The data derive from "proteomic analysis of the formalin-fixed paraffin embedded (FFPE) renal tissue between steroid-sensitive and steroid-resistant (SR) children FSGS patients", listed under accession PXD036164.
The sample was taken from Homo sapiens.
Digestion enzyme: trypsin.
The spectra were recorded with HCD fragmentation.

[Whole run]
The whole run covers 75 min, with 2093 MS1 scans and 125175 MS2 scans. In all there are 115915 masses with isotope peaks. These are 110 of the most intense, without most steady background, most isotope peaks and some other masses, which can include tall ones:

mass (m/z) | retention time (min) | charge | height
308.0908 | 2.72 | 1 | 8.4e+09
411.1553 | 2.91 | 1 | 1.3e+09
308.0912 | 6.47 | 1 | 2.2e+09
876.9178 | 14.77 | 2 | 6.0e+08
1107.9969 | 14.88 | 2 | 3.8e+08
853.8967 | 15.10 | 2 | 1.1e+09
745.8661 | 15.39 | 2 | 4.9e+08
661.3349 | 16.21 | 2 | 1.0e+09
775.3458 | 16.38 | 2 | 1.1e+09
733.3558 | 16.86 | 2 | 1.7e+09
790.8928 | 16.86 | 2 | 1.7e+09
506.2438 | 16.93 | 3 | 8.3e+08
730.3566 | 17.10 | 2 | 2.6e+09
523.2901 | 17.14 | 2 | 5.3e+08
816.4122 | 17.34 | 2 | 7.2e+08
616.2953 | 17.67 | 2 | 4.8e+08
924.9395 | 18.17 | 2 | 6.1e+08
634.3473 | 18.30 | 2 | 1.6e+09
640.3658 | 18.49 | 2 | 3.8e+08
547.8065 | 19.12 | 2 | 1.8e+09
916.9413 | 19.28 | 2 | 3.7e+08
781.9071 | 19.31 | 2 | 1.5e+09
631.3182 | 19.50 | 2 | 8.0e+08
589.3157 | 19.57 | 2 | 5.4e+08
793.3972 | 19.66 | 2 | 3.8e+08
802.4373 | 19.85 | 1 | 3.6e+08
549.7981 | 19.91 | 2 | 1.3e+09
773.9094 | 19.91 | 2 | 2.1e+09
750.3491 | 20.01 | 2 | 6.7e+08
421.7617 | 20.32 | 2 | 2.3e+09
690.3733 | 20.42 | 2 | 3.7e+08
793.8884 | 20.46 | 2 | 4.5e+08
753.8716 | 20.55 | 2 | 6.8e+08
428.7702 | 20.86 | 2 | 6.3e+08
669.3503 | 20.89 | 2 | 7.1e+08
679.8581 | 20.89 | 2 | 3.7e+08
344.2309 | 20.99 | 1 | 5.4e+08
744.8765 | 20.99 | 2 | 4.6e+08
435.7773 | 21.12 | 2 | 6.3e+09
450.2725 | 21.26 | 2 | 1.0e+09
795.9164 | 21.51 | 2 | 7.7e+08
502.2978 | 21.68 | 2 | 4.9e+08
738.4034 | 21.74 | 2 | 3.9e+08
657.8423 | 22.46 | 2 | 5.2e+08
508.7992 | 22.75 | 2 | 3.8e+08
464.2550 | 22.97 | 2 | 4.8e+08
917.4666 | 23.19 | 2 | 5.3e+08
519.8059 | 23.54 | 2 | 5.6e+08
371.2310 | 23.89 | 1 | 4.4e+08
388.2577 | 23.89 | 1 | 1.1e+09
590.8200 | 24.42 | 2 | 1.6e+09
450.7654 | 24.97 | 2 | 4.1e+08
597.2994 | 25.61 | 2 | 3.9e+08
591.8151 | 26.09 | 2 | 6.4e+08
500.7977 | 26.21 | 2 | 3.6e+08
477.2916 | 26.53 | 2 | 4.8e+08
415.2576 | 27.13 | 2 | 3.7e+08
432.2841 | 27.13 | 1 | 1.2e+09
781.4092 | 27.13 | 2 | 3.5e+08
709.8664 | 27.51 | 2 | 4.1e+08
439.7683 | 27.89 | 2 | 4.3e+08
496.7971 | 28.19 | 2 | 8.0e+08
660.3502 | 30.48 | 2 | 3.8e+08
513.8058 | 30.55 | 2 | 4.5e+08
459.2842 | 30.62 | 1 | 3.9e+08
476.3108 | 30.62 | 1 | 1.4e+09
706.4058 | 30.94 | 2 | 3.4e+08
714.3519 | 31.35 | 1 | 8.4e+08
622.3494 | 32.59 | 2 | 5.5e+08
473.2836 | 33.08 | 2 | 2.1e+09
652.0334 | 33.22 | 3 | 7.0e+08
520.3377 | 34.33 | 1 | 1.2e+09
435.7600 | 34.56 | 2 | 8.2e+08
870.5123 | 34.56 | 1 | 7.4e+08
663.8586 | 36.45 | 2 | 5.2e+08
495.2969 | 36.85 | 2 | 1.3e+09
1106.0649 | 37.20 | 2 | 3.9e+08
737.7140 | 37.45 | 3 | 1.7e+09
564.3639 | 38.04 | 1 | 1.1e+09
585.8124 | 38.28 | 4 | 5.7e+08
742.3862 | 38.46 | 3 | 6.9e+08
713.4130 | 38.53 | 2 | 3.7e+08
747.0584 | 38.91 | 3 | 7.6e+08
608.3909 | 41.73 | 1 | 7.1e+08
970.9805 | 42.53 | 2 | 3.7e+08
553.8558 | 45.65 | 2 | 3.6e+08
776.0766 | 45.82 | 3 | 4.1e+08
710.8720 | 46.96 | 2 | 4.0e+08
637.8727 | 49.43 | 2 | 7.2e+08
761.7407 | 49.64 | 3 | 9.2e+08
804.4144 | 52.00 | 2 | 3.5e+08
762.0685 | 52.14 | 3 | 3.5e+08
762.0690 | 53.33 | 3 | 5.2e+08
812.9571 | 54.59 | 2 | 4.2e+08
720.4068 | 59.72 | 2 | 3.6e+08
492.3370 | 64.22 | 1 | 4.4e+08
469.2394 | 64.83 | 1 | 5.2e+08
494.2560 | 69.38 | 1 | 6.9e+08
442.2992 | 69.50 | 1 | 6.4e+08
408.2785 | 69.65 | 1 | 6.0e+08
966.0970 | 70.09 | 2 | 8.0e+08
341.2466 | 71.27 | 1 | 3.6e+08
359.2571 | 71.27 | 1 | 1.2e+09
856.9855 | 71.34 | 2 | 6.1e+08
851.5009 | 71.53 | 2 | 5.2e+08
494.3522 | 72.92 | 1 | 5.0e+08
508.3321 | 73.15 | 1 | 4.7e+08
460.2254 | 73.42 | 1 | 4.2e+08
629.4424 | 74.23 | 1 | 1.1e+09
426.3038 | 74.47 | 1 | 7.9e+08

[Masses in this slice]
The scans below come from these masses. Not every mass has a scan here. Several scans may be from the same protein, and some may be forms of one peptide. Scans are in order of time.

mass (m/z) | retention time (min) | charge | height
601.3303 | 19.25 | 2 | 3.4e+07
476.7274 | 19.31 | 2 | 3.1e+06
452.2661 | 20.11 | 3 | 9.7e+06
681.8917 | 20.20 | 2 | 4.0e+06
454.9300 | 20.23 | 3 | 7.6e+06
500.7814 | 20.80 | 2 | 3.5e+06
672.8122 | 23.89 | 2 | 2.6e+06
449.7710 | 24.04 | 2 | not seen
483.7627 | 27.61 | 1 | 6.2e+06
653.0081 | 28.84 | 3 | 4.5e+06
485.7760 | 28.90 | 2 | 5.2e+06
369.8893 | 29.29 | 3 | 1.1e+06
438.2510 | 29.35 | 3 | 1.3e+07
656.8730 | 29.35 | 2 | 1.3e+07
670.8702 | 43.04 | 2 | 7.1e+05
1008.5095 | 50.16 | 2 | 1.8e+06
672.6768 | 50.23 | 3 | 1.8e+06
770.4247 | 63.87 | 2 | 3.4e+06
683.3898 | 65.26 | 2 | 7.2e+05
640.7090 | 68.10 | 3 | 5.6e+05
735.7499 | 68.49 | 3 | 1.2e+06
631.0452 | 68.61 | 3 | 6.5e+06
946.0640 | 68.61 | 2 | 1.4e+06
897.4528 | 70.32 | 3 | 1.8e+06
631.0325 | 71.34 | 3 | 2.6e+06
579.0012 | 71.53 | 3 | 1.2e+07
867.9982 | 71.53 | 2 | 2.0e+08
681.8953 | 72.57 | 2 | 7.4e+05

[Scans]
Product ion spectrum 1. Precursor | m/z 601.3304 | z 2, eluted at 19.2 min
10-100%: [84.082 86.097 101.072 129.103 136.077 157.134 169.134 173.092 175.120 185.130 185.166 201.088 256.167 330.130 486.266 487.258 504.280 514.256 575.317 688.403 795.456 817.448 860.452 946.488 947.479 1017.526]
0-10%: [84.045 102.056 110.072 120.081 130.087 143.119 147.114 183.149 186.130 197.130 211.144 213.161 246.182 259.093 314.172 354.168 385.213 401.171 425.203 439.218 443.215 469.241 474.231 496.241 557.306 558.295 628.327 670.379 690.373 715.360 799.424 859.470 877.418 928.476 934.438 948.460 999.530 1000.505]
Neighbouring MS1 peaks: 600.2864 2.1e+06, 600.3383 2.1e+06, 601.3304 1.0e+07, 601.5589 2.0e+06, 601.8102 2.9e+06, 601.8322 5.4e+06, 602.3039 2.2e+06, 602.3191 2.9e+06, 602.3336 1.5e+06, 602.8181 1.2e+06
Fragment annotation: 147.11 = y1 +K | 575.32 = y4 +E(me)RE | 688.40 = y5 +L | 817.45 = y6 +E | 201.09 = b2 +EA | 314.17 = b3 +I | 385.21 = b4 +A | 514.26 = b5 +E | 129.10 = y1-H2O | 130.09 = y1-NH3 | 557.31 = y4-H2O | 558.30 = y4-NH3 | 799.42 = y6-H2O | 496.24 = b5-H2O | 102.06 = a1 | 173.09 = a2 | 256.17 = internal AIA | 84.05 = E-H2O immonium | 84.08 = K-NH3 immonium | 86.10 = L/I immonium
Peptide call: EAIAELE(me)REK
Estimated confidence: 40%
Other contenders: EAIAELERE(me)K [40%]; EAIAELER(me)EK [5%]
Localization is not certain.

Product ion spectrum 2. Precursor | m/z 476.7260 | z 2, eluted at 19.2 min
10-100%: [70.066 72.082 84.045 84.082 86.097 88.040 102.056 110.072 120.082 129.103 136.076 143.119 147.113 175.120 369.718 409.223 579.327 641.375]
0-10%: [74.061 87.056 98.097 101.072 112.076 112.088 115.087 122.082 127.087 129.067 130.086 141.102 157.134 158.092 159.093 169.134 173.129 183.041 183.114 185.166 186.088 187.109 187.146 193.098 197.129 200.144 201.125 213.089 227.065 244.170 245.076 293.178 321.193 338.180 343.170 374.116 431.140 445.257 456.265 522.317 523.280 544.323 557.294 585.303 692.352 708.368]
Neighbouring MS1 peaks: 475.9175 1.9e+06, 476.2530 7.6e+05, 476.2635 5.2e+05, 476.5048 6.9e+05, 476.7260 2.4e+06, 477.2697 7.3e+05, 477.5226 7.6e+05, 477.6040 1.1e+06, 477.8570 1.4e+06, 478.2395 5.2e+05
Fragment annotation: 175.12 = y1 +R | 338.18 = y2 +Y | 409.22 = y3 +A | 579.33 = y5 +GI | 708.37 = y6 +E | 245.08 = b2 +(fo)-TD | 374.12 = b3 +E | 431.14 = b4 +G | 158.09 = y1-NH3 | 227.07 = b2-H2O | 102.06 = a1 | 74.06 = T immonium | 84.05 = E-H2O immonium | 86.10 = L/I immonium | 88.04 = D immonium | 136.08 = Y immonium
Peptide call: (fo)-TDEGIAYR
Estimated confidence: 75%
Other contenders: other [25%]

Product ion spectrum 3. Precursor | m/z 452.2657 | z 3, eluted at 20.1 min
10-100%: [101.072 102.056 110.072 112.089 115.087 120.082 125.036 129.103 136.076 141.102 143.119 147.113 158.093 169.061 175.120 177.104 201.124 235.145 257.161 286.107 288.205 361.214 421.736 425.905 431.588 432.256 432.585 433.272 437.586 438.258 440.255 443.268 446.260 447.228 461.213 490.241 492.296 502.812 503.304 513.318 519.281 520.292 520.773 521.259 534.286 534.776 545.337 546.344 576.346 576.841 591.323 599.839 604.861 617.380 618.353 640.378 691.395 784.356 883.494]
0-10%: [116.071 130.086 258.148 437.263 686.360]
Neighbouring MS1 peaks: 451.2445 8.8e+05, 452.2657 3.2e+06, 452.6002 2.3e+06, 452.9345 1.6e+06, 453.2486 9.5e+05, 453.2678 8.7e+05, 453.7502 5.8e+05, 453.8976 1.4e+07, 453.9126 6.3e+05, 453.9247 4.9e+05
Fragment annotation: 175.12 = y1 +R | 288.21 = y2 +I | 513.32 = y4 +PQ | 257.16 = y4²⁺ | 433.27 = y7²⁺ +PVR | 490.24 = b4 | 686.36 = b6 +PV | 421.74 = b7²⁺ +R | 534.29 = b9²⁺ +PQ | 158.09 = y1-NH3 | 502.81 = y8-NH3²⁺ | 576.35 = y9-NH3²⁺ | 604.86 = y10-NH3²⁺ | 169.06 = b2-H2O | 102.06 = a1 | 446.26 = parent-H2O³⁺ | 101.07 = Q immonium | 120.08 = F immonium
Peptide call: (fo)-TGFRPVRPQIR
Estimated confidence: 70%
Other contenders: other [30%]

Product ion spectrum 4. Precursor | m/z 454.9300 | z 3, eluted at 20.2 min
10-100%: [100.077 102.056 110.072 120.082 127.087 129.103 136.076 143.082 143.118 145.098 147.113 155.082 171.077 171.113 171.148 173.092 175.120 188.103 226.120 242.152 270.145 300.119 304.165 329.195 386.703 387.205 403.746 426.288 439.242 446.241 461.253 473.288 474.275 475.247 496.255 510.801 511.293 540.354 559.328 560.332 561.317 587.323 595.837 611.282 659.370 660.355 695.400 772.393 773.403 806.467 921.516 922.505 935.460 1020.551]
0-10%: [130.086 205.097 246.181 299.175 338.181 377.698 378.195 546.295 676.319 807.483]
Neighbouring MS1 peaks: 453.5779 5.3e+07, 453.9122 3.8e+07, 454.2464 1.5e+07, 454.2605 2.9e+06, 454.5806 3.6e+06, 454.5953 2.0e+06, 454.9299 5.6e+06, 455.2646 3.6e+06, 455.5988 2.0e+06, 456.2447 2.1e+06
Fragment annotation: 147.11 = y1 +K | 246.18 = y2 +V | 806.47 = y7 | 403.75 = y7²⁺ | 921.52 = y8 +D | 461.25 = y8²⁺ | 560.33 = y10²⁺ +VV | 595.84 = y11²⁺ +A | 173.09 = b2 +AT | 129.10 = y1-H2O | 130.09 = y1-NH3 | 587.32 = y11-NH3²⁺ | 155.08 = b2-H2O | 226.12 = b3-H2O | 145.10 = a2 | 102.06 = E immonium | 120.08 = F immonium
Peptide call: ATAVVDGAFK(me2)EVK
Estimated confidence: 85%
Other contenders: other [15%]

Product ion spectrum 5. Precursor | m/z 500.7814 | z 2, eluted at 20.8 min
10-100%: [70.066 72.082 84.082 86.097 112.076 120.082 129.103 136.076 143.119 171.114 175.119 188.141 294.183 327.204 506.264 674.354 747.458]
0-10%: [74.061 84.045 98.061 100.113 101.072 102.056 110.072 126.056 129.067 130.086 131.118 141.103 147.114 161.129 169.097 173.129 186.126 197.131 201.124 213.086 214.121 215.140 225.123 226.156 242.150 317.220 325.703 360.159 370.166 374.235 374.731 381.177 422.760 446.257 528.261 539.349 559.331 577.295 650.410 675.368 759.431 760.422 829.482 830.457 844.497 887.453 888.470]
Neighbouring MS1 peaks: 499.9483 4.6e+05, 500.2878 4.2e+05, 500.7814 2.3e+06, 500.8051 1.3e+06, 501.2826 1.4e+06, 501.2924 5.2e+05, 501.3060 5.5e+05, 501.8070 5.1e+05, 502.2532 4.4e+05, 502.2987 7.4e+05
Fragment annotation: 147.11 = y1 +K | 294.18 = y2 +F | 506.26 = y4 +PD | 577.30 = y5 +A | 674.35 = y6 +P | 171.11 = b2 +IG | 327.20 = b3 +K(fo) | 129.10 = y1-H2O | 130.09 = y1-NH3 | 143.12 = a2 | 141.10 = internal PA-CO | 169.10 = internal PA | 186.13 = internal GK(fo)-CO | 213.09 = internal PD | 214.12 = internal GK(fo) | 360.16 = internal PDF | 381.18 = internal PAPD | 70.07 = P immonium | 84.08 = K-NH3 immonium | 86.10 = L/I immonium | 120.08 = F immonium
Peptide call: IGK(fo)PAPDFK
Estimated confidence: 90%
Other contenders: -

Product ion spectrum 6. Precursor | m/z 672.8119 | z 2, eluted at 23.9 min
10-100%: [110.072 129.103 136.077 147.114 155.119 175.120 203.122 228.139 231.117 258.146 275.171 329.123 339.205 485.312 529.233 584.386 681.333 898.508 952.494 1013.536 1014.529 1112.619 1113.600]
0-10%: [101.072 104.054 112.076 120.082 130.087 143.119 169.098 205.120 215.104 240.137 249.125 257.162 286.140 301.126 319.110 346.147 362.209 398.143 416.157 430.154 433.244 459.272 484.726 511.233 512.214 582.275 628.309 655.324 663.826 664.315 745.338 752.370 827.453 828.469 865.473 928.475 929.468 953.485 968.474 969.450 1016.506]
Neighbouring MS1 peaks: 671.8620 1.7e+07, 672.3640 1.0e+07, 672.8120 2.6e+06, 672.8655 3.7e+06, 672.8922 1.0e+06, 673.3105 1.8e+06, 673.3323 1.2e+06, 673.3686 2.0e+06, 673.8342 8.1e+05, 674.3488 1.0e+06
Fragment annotation: 175.12 = y1 +R | 745.34 = y5 | 929.47 = y7 +LA | 1016.51 = y8 +S | 329.12 = b2 +(fo)-YH | 416.16 = b3 +S | 529.23 = b4 +L | 681.33 = y5-CH4SO | 952.49 = y8-CH4SO | 398.14 = b3-H2O | 511.23 = b4-H2O | 582.28 = b5-H2O | 301.13 = a2 | 104.05 = M immonium | 110.07 = H immonium | 136.08 = Y immonium
Peptide call: (fo)-YHSLAPM(ox)YYR
Estimated confidence: 40%
Other contenders: other [60%]

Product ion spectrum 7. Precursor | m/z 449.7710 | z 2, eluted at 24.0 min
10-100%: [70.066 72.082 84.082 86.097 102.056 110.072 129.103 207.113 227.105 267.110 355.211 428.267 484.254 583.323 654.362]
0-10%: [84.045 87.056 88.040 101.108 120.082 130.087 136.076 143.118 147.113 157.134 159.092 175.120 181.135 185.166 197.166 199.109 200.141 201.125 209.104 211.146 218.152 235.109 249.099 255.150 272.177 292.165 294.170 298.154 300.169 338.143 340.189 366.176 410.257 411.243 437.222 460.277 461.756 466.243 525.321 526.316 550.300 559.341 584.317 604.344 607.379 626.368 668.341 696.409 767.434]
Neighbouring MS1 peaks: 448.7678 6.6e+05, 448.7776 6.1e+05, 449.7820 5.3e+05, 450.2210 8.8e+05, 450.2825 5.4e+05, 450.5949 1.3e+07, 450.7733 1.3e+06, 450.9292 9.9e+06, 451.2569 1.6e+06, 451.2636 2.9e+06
Fragment annotation: 147.11 = y1 +K | 460.28 = y4 +EAL | 559.34 = y5 +V | 227.11 = b2 +EP | 340.19 = b3 +L | 129.10 = y1-H2O | 130.09 = y1-NH3 | 102.06 = a1 | 199.11 = a2 | 70.07 = P immonium | 72.08 = V immonium | 84.05 = E-H2O immonium | 84.08 = K-NH3 immonium | 86.10 = L/I immonium | 101.11 = K immonium
Peptide call: EPLVEALK
Estimated confidence: 50%
Other contenders: other [50%]
Further peaks fit a co-eluting peptide: KWLPELVEHAK (3+), giving 218.15 = y2 | 355.21 = y3 | 428.27 = b3 | 484.25 = y4 | 525.32 = b4 | 583.32 = y5 | 654.36 = b5 | 696.41 = y6

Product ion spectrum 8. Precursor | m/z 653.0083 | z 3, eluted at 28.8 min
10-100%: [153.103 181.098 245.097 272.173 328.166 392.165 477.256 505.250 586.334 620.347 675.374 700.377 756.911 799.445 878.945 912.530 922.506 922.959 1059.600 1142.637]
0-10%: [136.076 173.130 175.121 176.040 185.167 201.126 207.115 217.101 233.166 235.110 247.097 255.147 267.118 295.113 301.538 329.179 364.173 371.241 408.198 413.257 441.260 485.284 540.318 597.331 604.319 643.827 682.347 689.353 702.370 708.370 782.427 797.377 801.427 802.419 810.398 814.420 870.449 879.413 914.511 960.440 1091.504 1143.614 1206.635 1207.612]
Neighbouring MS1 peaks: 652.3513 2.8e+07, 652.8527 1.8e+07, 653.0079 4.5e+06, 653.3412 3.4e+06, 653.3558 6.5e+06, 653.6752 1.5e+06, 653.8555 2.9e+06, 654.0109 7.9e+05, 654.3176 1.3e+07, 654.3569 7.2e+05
Fragment annotation: 175.12 = y1 +R | 708.37 = y6 | 597.33 = y10²⁺ | 675.37 = y12²⁺ +GV | 756.91 = y13²⁺ +Y | 814.42 = y14²⁺ +D | 878.95 = y15²⁺ +E | 201.13 = b2 +LS | 810.40 = b15²⁺ | 173.13 = a2 | 136.08 = Y immonium
Peptide call: LSEDYGVLK(me2)TDEGIAYR
Estimated confidence: 35%
Other contenders: other [65%]

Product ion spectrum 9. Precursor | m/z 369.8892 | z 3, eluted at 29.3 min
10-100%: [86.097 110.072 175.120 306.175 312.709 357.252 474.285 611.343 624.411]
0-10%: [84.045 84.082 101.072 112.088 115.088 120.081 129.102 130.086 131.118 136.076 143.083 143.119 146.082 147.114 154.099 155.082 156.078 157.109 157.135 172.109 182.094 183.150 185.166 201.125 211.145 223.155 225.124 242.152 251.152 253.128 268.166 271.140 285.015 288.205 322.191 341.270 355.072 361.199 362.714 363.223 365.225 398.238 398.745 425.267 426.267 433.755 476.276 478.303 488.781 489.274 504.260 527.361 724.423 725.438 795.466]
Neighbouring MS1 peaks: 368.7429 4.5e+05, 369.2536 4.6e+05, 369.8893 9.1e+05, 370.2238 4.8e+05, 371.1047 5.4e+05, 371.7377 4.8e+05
Fragment annotation: 175.12 = y1 +R | 361.20 = y2 +W | 474.29 = y3 +L | 611.34 = y4 +H | 306.18 = y4²⁺ | 724.42 = y5 +L | 362.71 = y5²⁺ | 795.47 = y6 +A | 398.24 = y6²⁺ | 433.76 = y7²⁺ +A | 242.15 = b2 +IQ | 157.11 = y1-H2O | 489.27 = y8-NH3²⁺ | 225.12 = b2-NH3 | 365.23 = b7-H2O²⁺ | 115.09 = internal AA-CO | 143.08 = internal AA | 223.16 = internal LH-CO | 251.15 = internal LH | 271.14 = internal QAA | 322.19 = internal ALH | 84.05 = Q-NH3 immonium | 86.10 = L/I immonium | 101.07 = Q immonium | 110.07 = H immonium | 112.09 = R-NH3 immonium
Peptide call: IQAALHLWR
Estimated confidence: 99%
Other contenders: -
Further peaks fit a co-eluting peptide: LPGIPIK (2+), giving 147.11 = y1 | 211.15 = b2 | 268.17 = b3 | 357.25 = y3 | 478.30 = b5 | 527.36 = y5 | 624.41 = y6

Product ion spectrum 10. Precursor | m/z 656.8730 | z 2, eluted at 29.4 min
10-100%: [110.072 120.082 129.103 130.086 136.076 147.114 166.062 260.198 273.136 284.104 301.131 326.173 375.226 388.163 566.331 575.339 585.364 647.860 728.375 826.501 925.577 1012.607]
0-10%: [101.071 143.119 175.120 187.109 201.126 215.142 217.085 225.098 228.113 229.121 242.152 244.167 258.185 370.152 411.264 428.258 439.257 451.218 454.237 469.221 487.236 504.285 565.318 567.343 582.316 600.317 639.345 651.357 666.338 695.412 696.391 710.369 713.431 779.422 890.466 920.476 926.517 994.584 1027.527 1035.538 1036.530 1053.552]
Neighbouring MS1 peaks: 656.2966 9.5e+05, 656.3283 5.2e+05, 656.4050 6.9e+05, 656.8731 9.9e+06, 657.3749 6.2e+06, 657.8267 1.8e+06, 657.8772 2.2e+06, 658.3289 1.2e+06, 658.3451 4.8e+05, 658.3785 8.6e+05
Fragment annotation: 147.11 = y1 +K | 260.20 = y2 +I | 375.23 = y3 +D | 585.36 = y5 +PL | 826.50 = y7 +LQ | 925.58 = y8 +V | 1012.61 = y9 +S | 575.34 = y10²⁺ +H | 301.13 = b2 +YH | 388.16 = b3 +S | 487.24 = b4 +V | 600.32 = b5 +L | 728.38 = b6 +Q | 129.10 = y1-H2O | 130.09 = y1-NH3 | 695.41 = y6-H2O | 696.39 = y6-NH3 | 566.33 = y10-H2O²⁺ | 370.15 = b3-H2O | 469.22 = b4-H2O | 710.37 = b6-H2O | 1035.54 = b9-H2O | 273.14 = a2 | 647.86 = parent-H2O²⁺ | 187.11 = internal SV | 201.13 = internal LD-CO | 225.10 = internal HS | 229.12 = internal LD | 242.15 = internal LQ | 326.17 = internal PLD | 439.26 = internal PLDI | 101.07 = Q immonium | 110.07 = H immonium | 136.08 = Y immonium
Peptide call: YHSVLQPLDIK
Estimated confidence: 99%
Other contenders: -

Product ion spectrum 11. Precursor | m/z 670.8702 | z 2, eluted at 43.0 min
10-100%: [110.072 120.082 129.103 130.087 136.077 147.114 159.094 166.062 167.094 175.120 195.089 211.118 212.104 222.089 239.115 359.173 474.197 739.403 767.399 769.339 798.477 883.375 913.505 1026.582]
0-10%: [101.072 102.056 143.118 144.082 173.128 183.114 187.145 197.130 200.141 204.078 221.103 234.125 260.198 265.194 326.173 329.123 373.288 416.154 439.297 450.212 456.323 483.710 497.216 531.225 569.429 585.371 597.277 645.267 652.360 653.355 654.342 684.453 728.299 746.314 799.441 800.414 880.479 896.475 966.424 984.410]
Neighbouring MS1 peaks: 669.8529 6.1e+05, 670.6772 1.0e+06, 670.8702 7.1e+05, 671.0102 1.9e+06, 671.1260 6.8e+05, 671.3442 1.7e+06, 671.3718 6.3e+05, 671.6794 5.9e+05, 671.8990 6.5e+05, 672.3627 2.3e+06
Fragment annotation: 147.11 = y1 +K | 260.20 = y2 +I | 585.37 = y5 +PLD | 329.12 = b2 +(fo)-YH | 416.15 = b3 +S | 129.10 = y1-H2O | 130.09 = y1-NH3 | 497.22 = b4-H2O | 101.07 = Q immonium | 110.07 = H immonium | 136.08 = Y immonium
Peptide call: (fo)-YHSVLQPLDIK
Estimated confidence: 40%
Other contenders: other [60%]

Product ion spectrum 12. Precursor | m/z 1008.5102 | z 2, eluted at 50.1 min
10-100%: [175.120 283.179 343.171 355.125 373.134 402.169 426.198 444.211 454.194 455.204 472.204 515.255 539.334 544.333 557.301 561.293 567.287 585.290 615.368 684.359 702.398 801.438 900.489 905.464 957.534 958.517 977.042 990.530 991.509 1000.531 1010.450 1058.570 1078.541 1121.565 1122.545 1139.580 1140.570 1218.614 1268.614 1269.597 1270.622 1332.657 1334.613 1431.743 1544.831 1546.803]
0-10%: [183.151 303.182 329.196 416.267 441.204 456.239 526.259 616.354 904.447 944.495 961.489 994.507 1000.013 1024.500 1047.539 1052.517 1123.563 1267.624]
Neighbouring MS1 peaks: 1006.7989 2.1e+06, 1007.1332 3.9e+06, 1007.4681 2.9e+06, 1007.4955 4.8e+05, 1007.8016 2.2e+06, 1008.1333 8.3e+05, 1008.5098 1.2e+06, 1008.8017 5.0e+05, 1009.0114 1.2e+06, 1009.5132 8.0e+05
Fragment annotation: 175.12 = y1 +R | 303.18 = y2 +Q | 416.27 = y3 +L | 544.33 = y5 +GA | 615.37 = y6 +A | 801.44 = y7 +W | 900.49 = y8 +V | 957.53 = y9 +G | 1058.57 = y10 +T | 1218.61 = y11 +C(cam) | 1332.66 = y12 +N | 1431.74 = y13 +V | 1544.83 = y14 +I | 373.13 = b4 | 472.20 = b5 +V | 585.29 = b6 +I | 684.36 = b7 +V | 355.13 = b4-H2O | 454.19 = b5-H2O | 567.29 = b6-H2O | 444.21 = a5 | 557.30 = a6 | 1000.01 = parent-NH3²⁺
Peptide call: EGADVIVNC(cam)TGVWAGALQR
Estimated confidence: 99%
Other contenders: -

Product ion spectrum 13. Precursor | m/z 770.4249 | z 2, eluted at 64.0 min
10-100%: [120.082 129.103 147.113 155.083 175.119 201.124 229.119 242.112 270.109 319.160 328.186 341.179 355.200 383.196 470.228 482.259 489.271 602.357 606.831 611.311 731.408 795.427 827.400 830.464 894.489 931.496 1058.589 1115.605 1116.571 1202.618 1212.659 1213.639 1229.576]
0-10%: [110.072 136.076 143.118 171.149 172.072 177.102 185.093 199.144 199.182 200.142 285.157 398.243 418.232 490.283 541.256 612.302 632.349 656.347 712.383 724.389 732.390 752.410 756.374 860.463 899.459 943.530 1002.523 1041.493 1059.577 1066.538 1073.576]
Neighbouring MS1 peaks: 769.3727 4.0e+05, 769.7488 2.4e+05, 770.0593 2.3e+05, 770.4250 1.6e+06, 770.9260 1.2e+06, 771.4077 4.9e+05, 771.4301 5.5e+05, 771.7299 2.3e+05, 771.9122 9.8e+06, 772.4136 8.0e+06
Fragment annotation: 147.11 = y1 +K | 319.16 = y3 +GD | 418.23 = y4 +V | 489.27 = y5 +A | 602.36 = y6 +I | 731.41 = y7 +E | 830.46 = y8 +V | 943.53 = y9 +I | 1058.59 = y10 +D | 1115.61 = y11 +G | 1212.66 = y12 +P | 606.83 = y12²⁺ | 229.12 = b2 +DI | 328.19 = b3 +V | 482.26 = b5 +PG | 129.10 = y1-H2O | 201.12 = a2 | 155.08 = internal PG | 270.11 = internal PGD | 383.20 = internal PGDI | 611.31 = internal PGDIVE
Peptide call: DIVPGDIVEIAVGDK
Estimated confidence: 99%
Other contenders: -

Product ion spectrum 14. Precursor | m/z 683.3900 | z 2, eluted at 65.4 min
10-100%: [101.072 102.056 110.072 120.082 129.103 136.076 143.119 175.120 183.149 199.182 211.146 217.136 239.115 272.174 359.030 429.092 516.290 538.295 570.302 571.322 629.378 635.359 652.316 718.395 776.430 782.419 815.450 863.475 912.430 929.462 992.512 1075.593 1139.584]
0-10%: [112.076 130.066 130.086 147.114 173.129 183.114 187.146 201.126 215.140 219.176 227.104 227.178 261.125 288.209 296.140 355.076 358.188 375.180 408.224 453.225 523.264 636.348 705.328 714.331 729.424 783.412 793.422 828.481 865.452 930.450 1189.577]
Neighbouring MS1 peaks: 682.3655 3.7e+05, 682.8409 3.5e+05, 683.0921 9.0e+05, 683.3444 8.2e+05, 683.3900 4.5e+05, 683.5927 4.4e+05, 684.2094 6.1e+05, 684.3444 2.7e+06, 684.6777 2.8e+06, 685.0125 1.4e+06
Fragment annotation: 175.12 = y1 +R | 538.30 = y4 +SLY | 635.36 = y5 +P | 782.42 = y6 +F | 929.46 = y7 +M(ox) | 1139.58 = y9 +PI | 570.30 = y9²⁺ | 227.18 = b2 +IL | 828.48 = b7 | 912.43 = y7-NH3 | 199.18 = a2 | 120.08 = F immonium | 136.08 = Y immonium
Peptide call: ILPIM(ox)FPSLYR
Estimated confidence: 99%
Other contenders: -

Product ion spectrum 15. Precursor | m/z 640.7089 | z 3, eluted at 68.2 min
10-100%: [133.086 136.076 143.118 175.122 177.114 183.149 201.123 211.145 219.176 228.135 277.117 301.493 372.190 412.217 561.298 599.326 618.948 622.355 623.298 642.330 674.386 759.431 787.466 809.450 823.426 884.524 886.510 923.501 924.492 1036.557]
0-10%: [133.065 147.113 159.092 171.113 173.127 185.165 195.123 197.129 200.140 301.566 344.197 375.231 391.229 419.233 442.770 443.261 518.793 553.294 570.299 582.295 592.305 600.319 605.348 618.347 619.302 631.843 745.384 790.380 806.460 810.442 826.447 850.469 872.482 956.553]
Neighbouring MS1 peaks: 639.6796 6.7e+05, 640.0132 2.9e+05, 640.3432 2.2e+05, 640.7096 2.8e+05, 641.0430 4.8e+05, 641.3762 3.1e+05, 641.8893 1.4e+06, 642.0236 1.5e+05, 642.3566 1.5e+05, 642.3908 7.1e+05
Fragment annotation: 175.12 = y1 +R | 375.23 = y3 +VT | 561.30 = y5 +AD | 674.39 = y6 +L | 787.47 = y7 +L | 884.52 = y8 +P | 442.77 = y8²⁺ | 372.19 = b3 +(cam)-KEG | 599.33 = b6 +GLG | 809.45 = b8 +PL | 923.50 = b9 +N | 518.79 = b10²⁺ +I | 582.30 = b6-NH3 | 344.20 = a3 | 228.14 = internal GGL
Peptide call: (cam)-KEGGLGPLNIPLLADVTR
Estimated confidence: 30%
Other contenders: K(cam)EGGLGPLNIPLLADVTR [15%]; KE(cam)GGLGPLNIPLLADVTR [15%]; other [40%]
Localization is not certain.

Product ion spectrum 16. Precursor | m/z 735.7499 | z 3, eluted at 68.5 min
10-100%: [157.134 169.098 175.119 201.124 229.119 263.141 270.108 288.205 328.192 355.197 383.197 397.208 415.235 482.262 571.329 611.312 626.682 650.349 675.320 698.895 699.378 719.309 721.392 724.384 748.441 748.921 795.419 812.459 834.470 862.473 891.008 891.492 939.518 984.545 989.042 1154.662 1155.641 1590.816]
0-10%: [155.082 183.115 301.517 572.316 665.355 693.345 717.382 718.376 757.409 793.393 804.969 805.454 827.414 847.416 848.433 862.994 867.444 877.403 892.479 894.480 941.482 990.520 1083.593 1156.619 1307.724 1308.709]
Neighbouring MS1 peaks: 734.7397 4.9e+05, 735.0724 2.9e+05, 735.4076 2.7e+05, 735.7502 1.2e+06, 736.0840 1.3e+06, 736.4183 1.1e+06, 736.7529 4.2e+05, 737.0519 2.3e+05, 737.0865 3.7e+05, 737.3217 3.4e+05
Fragment annotation: none
Peptide call: unassigned

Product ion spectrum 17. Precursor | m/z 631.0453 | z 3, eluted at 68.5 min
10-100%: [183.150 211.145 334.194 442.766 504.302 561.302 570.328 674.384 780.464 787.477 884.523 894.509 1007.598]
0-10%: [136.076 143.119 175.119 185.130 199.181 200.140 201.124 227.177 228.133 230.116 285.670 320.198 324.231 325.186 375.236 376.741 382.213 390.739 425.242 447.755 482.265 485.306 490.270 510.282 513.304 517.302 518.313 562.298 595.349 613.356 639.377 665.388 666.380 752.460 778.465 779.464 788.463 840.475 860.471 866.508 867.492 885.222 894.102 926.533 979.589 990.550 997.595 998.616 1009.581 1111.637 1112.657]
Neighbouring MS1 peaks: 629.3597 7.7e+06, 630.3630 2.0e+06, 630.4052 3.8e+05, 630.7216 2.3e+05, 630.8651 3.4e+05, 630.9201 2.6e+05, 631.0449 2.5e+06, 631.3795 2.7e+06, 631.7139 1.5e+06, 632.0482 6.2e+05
Fragment annotation: 175.12 = y1 +R | 375.24 = y3 +VT | 490.27 = y4 +D | 561.30 = y5 +A | 674.38 = y6 +L | 787.48 = y7 +L | 884.52 = y8 +P | 442.77 = y8²⁺ | 997.60 = y9 +I | 1111.64 = y10 +N | 513.30 = b5 | 570.33 = b6 +G | 285.67 = b6²⁺ | 334.19 = b7²⁺ +P | 780.46 = b8 +L | 390.74 = b8²⁺ | 894.51 = b9 +N | 447.76 = b9²⁺ | 1007.60 = b10 +I | 504.30 = b10²⁺ | 866.51 = y8-H2O | 867.49 = y8-NH3 | 979.59 = y9-H2O | 325.19 = b3-H2O | 382.21 = b4-H2O | 990.55 = b10-NH3 | 183.15 = internal PL-CO | 185.13 = internal LA | 199.18 = internal LL-CO | 200.14 = internal LN-CO | 201.12 = internal VT | 211.15 = internal PL | 227.18 = internal LL | 228.13 = internal LN | 324.23 = internal IPL
Peptide call: K(me)E(me)GGLGPLNIPLLADVTR
Estimated confidence: 90%
Other contenders: -

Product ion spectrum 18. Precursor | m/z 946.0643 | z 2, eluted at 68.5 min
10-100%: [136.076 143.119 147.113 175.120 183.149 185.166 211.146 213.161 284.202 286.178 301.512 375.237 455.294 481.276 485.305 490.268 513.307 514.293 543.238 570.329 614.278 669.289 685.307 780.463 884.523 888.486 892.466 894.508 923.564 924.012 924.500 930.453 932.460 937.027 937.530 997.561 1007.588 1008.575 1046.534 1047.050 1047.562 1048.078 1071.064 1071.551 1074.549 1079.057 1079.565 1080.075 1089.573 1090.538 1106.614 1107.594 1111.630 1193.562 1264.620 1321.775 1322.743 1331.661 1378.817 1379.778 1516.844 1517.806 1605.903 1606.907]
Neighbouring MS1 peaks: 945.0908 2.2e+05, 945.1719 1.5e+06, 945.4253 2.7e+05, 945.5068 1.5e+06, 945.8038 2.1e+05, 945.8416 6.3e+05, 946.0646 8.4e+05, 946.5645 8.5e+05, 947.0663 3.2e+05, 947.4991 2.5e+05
The same neutral mass as scan 17, at another charge and at about the same time. A modification may sit on another residue here, which would move the fragments between the two sites. The peaks in common include that scan's b8, b9, b10, y1, y3, y4, y8 and y10.
Fragment annotation: 175.12 = y1 +R | 375.24 = y3 +VT | 490.27 = y4 +D | 884.52 = y8 | 1111.63 = y10 +NI | 1321.78 = y12 +PL | 1378.82 = y13 +G | 1605.90 = y16 +GGL | 286.18 = b2 +K(me2)E | 513.31 = b5 +GGL | 570.33 = b6 +G | 780.46 = b8 +PL | 894.51 = b9 +N | 1007.59 = b10 +I | 1516.84 = b15 | 937.53 = parent-NH3²⁺ | 1606.91 = y16 13C
Peptide call: K(me2)EGGLGPLNIPLLADVTR
Estimated confidence: 85%
Other contenders: other [15%]

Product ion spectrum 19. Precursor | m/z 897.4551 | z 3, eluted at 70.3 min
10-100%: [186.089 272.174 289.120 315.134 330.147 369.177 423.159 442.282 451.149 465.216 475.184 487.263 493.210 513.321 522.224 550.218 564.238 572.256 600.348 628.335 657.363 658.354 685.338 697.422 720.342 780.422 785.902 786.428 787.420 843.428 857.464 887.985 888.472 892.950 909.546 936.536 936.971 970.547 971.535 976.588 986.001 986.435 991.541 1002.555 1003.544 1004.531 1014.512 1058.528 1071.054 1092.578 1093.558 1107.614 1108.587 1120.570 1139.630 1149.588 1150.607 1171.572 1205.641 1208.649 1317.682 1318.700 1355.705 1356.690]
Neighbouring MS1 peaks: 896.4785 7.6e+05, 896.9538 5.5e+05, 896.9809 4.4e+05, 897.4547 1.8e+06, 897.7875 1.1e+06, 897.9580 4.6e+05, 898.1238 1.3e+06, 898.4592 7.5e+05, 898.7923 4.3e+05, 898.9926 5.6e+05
Fragment annotation: 272.17 = y2 +PR | 487.26 = y4 +NT | 600.35 = y5 +I | 786.43 = y6 +W | 857.46 = y7 +A | 970.55 = y8 +L | 1107.61 = y9 +H | 1208.65 = y10 +T | 1355.71 = y11 +F | 785.90 = y13²⁺ +SQ | 843.43 = y14²⁺ +D | 892.95 = y15²⁺ +V | 986.00 = y17²⁺ +VS | 1014.51 = y18²⁺ +G | 1071.05 = y19²⁺ +L | 451.15 = b4 | 550.22 = b5 +V | 522.22 = a5
Peptide call: LGC(triox)EVLGVSVDSQFTHLAWINTPR
Estimated confidence: 85%
Other contenders: other [15%]

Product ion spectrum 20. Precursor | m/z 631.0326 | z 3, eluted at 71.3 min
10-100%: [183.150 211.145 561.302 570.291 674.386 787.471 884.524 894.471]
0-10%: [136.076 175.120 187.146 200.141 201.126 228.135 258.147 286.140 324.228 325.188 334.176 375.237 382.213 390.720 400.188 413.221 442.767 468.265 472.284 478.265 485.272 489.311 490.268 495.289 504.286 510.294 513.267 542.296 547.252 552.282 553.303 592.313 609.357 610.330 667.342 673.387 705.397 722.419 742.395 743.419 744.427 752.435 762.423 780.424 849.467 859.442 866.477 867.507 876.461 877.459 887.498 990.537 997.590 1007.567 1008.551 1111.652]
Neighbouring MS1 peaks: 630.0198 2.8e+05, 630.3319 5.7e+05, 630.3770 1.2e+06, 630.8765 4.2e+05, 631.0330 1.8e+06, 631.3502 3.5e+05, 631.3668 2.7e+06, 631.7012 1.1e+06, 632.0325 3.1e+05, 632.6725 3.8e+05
Same neutral mass as scan 18, at another charge, but 3 min later. A modification may sit on another residue here, which would move the fragments between the two sites. Recurring here: scan 18's b10, y1, y3, y4, y8 and y10.
Fragment annotation: 175.12 = y1 +R | 375.24 = y3 +VT | 490.27 = y4 +D | 561.30 = y5 +A | 674.39 = y6 +L | 787.47 = y7 +L | 884.52 = y8 +P | 442.77 = y8²⁺ | 1111.65 = y10 +NI | 286.14 = b2 +(fo)-KE | 400.19 = b4 +GG | 513.27 = b5 +L | 570.29 = b6 +G | 667.34 = b7 +P | 334.18 = b7²⁺ | 780.42 = b8 +L | 390.72 = b8²⁺ | 894.47 = b9 +N | 1007.57 = b10 +I | 504.29 = b10²⁺ | 609.36 = b12²⁺ +PL | 867.51 = y8-NH3 | 552.28 = b6-H2O | 762.42 = b8-H2O | 876.46 = b9-H2O | 990.54 = b10-NH3 | 258.15 = a2 | 485.27 = a5 | 542.30 = a6 | 752.44 = a8 | 866.48 = a9 | 183.15 = internal PL-CO | 200.14 = internal LN-CO | 201.13 = internal VT | 211.15 = internal PL | 228.14 = internal LN | 324.23 = internal IPL | 325.19 = internal PLN | 382.21 = internal GPLN | 510.29 = internal PLLAD
Peptide call: (fo)-KEGGLGPLNIPLLADVTR
Estimated confidence: 70%
Other contenders: other [30%]

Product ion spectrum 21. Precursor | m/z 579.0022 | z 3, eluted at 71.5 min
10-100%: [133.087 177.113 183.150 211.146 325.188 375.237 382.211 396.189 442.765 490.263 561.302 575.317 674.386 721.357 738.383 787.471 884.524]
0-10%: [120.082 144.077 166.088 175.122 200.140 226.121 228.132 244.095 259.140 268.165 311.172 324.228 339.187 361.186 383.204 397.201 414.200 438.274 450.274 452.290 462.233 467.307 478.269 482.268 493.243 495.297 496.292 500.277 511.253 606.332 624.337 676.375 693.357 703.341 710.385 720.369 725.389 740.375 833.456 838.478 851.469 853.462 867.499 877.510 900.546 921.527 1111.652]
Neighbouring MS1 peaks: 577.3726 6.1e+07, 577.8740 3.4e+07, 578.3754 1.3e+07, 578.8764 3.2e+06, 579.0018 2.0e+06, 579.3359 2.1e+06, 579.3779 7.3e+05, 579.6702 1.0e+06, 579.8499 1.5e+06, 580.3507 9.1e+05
Compared with scan 18, this peptide measures about 156.13 Da lighter. Recurring here: that scan's y1, y3, y4, y8 and y10. Moved by the same mass: that scan's b6 to 414.20 (b5 here), b8 to 624.34 (b7 here), b9 to 738.38 (b8 here), b10 to 851.47 (b9 here).
Fragment annotation: 175.12 = y1 +R | 375.24 = y3 +VT | 490.26 = y4 +D | 561.30 = y5 +A | 674.39 = y6 +L | 787.47 = y7 +L | 884.52 = y8 +P | 442.77 = y8²⁺ | 1111.65 = y10 +NI | 244.10 = b3 +EGG | 414.20 = b5 +LG | 511.25 = b6 +P | 624.34 = b7 +L | 738.38 = b8 +N | 851.47 = b9 +I | 259.14 = y2-NH3 | 867.50 = y8-NH3 | 396.19 = b5-H2O | 493.24 = b6-H2O | 606.33 = b7-H2O | 720.37 = b8-H2O | 721.36 = b8-NH3 | 833.46 = b9-H2O | 710.39 = a8 | 183.15 = internal PL-CO | 211.15 = internal PL | 268.17 = internal LGP | 324.23 = internal IPL | 325.19 = internal PLN | 382.21 = internal GPLN | 438.27 = internal PLNI
Peptide call: EGGLGPLNIPLLADVTR
Estimated confidence: 99%
Other contenders: -

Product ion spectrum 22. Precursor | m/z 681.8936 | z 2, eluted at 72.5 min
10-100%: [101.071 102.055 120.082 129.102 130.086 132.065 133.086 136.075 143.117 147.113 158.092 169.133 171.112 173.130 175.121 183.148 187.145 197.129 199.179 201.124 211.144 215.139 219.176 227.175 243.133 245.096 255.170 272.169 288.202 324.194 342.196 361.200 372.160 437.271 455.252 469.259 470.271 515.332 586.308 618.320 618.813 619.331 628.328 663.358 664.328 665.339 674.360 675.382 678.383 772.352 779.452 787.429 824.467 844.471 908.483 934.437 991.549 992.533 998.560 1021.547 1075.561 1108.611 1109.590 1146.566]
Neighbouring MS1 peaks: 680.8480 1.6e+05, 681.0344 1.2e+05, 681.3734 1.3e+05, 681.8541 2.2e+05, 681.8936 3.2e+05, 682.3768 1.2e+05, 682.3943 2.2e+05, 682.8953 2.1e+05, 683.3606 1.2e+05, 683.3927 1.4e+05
Fragment annotation: 175.12 = y1 +R | 288.20 = y2 +L | 515.33 = y4 +NL | 678.38 = y5 +Y | 779.45 = y6 +T | 908.48 = y7 +E | 1108.61 = y9 +SL | 255.17 = b2 +(fo)-II | 342.20 = b3 +S | 1075.56 = b9 | 158.09 = y1-NH3 | 324.19 = b3-H2O | 437.27 = b4-H2O | 227.18 = a2 | 102.06 = E immonium | 136.08 = Y immonium
Peptide call: (fo)-IISLETYNLLR
Estimated confidence: 85%
Other contenders: other [15%]

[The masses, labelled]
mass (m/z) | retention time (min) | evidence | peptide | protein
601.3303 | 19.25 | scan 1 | EAIAELE(me)REK (site uncertain) | PLEC
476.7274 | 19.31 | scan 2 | (fo)-TDEGIAYR (uncertain) | PRDX2, if the peptide is right
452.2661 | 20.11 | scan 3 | (fo)-TGFRPVRPQIR (uncertain) | DAO, if the peptide is right
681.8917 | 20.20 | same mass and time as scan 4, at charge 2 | ATAVVDGAFK(me2)EVK | PRDX2
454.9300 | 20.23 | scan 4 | ATAVVDGAFK(me2)EVK | PRDX2
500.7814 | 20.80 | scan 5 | IGK(fo)PAPDFK | PRDX2
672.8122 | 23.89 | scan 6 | (fo)-YHSLAPM(ox)YYR (only a guess) | RAB5A (or a close relative), if the peptide is right
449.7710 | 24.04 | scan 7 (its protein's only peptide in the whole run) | EPLVEALK (only a guess) | TEX2, if the peptide is right (rests on one peptide)
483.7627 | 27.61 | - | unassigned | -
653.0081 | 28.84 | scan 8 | LSEDYGVLK(me2)TDEGIAYR (only a guess) | PRDX2, if the peptide is right
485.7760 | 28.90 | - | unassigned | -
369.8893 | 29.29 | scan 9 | IQAALHLWR | TTC39B
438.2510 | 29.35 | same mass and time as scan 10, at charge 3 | YHSVLQPLDIK | DAO
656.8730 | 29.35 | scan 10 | YHSVLQPLDIK | DAO
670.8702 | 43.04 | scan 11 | (fo)-YHSVLQPLDIK (only a guess) | DAO, if the peptide is right
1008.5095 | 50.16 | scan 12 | EGADVIVNC(cam)TGVWAGALQR | DAO
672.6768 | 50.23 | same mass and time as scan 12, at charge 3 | EGADVIVNC(cam)TGVWAGALQR | DAO
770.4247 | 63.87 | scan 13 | DIVPGDIVEIAVGDK | ATP2A2
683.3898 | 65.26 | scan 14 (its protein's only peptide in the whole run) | ILPIM(ox)FPSLYR | PPP2R5C (rests on one peptide)
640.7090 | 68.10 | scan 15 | (cam)-KEGGLGPLNIPLLADVTR (only a guess) | PRDX2, if the peptide is right
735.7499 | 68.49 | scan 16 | unassigned | -
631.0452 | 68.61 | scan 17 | K(me)E(me)GGLGPLNIPLLADVTR | PRDX2
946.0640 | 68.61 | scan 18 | K(me2)EGGLGPLNIPLLADVTR | PRDX2
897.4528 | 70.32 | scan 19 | LGC(triox)EVLGVSVDSQFTHLAWINTPR | PRDX2
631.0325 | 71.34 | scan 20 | (fo)-KEGGLGPLNIPLLADVTR (uncertain) | PRDX2, if the peptide is right
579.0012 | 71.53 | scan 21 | EGGLGPLNIPLLADVTR | PRDX2
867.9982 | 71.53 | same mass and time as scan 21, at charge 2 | EGGLGPLNIPLLADVTR | PRDX2
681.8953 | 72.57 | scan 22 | (fo)-IISLETYNLLR | PLEC

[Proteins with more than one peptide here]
- Scans 1 and 22: 2 peptides of Plectin (PLEC, Q15149). These scans cover residues 2587-2596 and 3794-3804 of its 4684 residues.
- Scans 4, 5, 17, 18, 19 and 21: 5 peptides of Peroxiredoxin-2 (PRDX2, P32119). These scans cover residues 8-29 and 68-109 of its 198 residues. Scans 2, 8, 15 and 20 may belong here too.
- Scans 10 and 12: 2 peptides of D-amino-acid oxidase (DAO, P14920). These scans cover residues 23-33 and 173-191 of its 347 residues. Scans 3 and 11 may belong here too.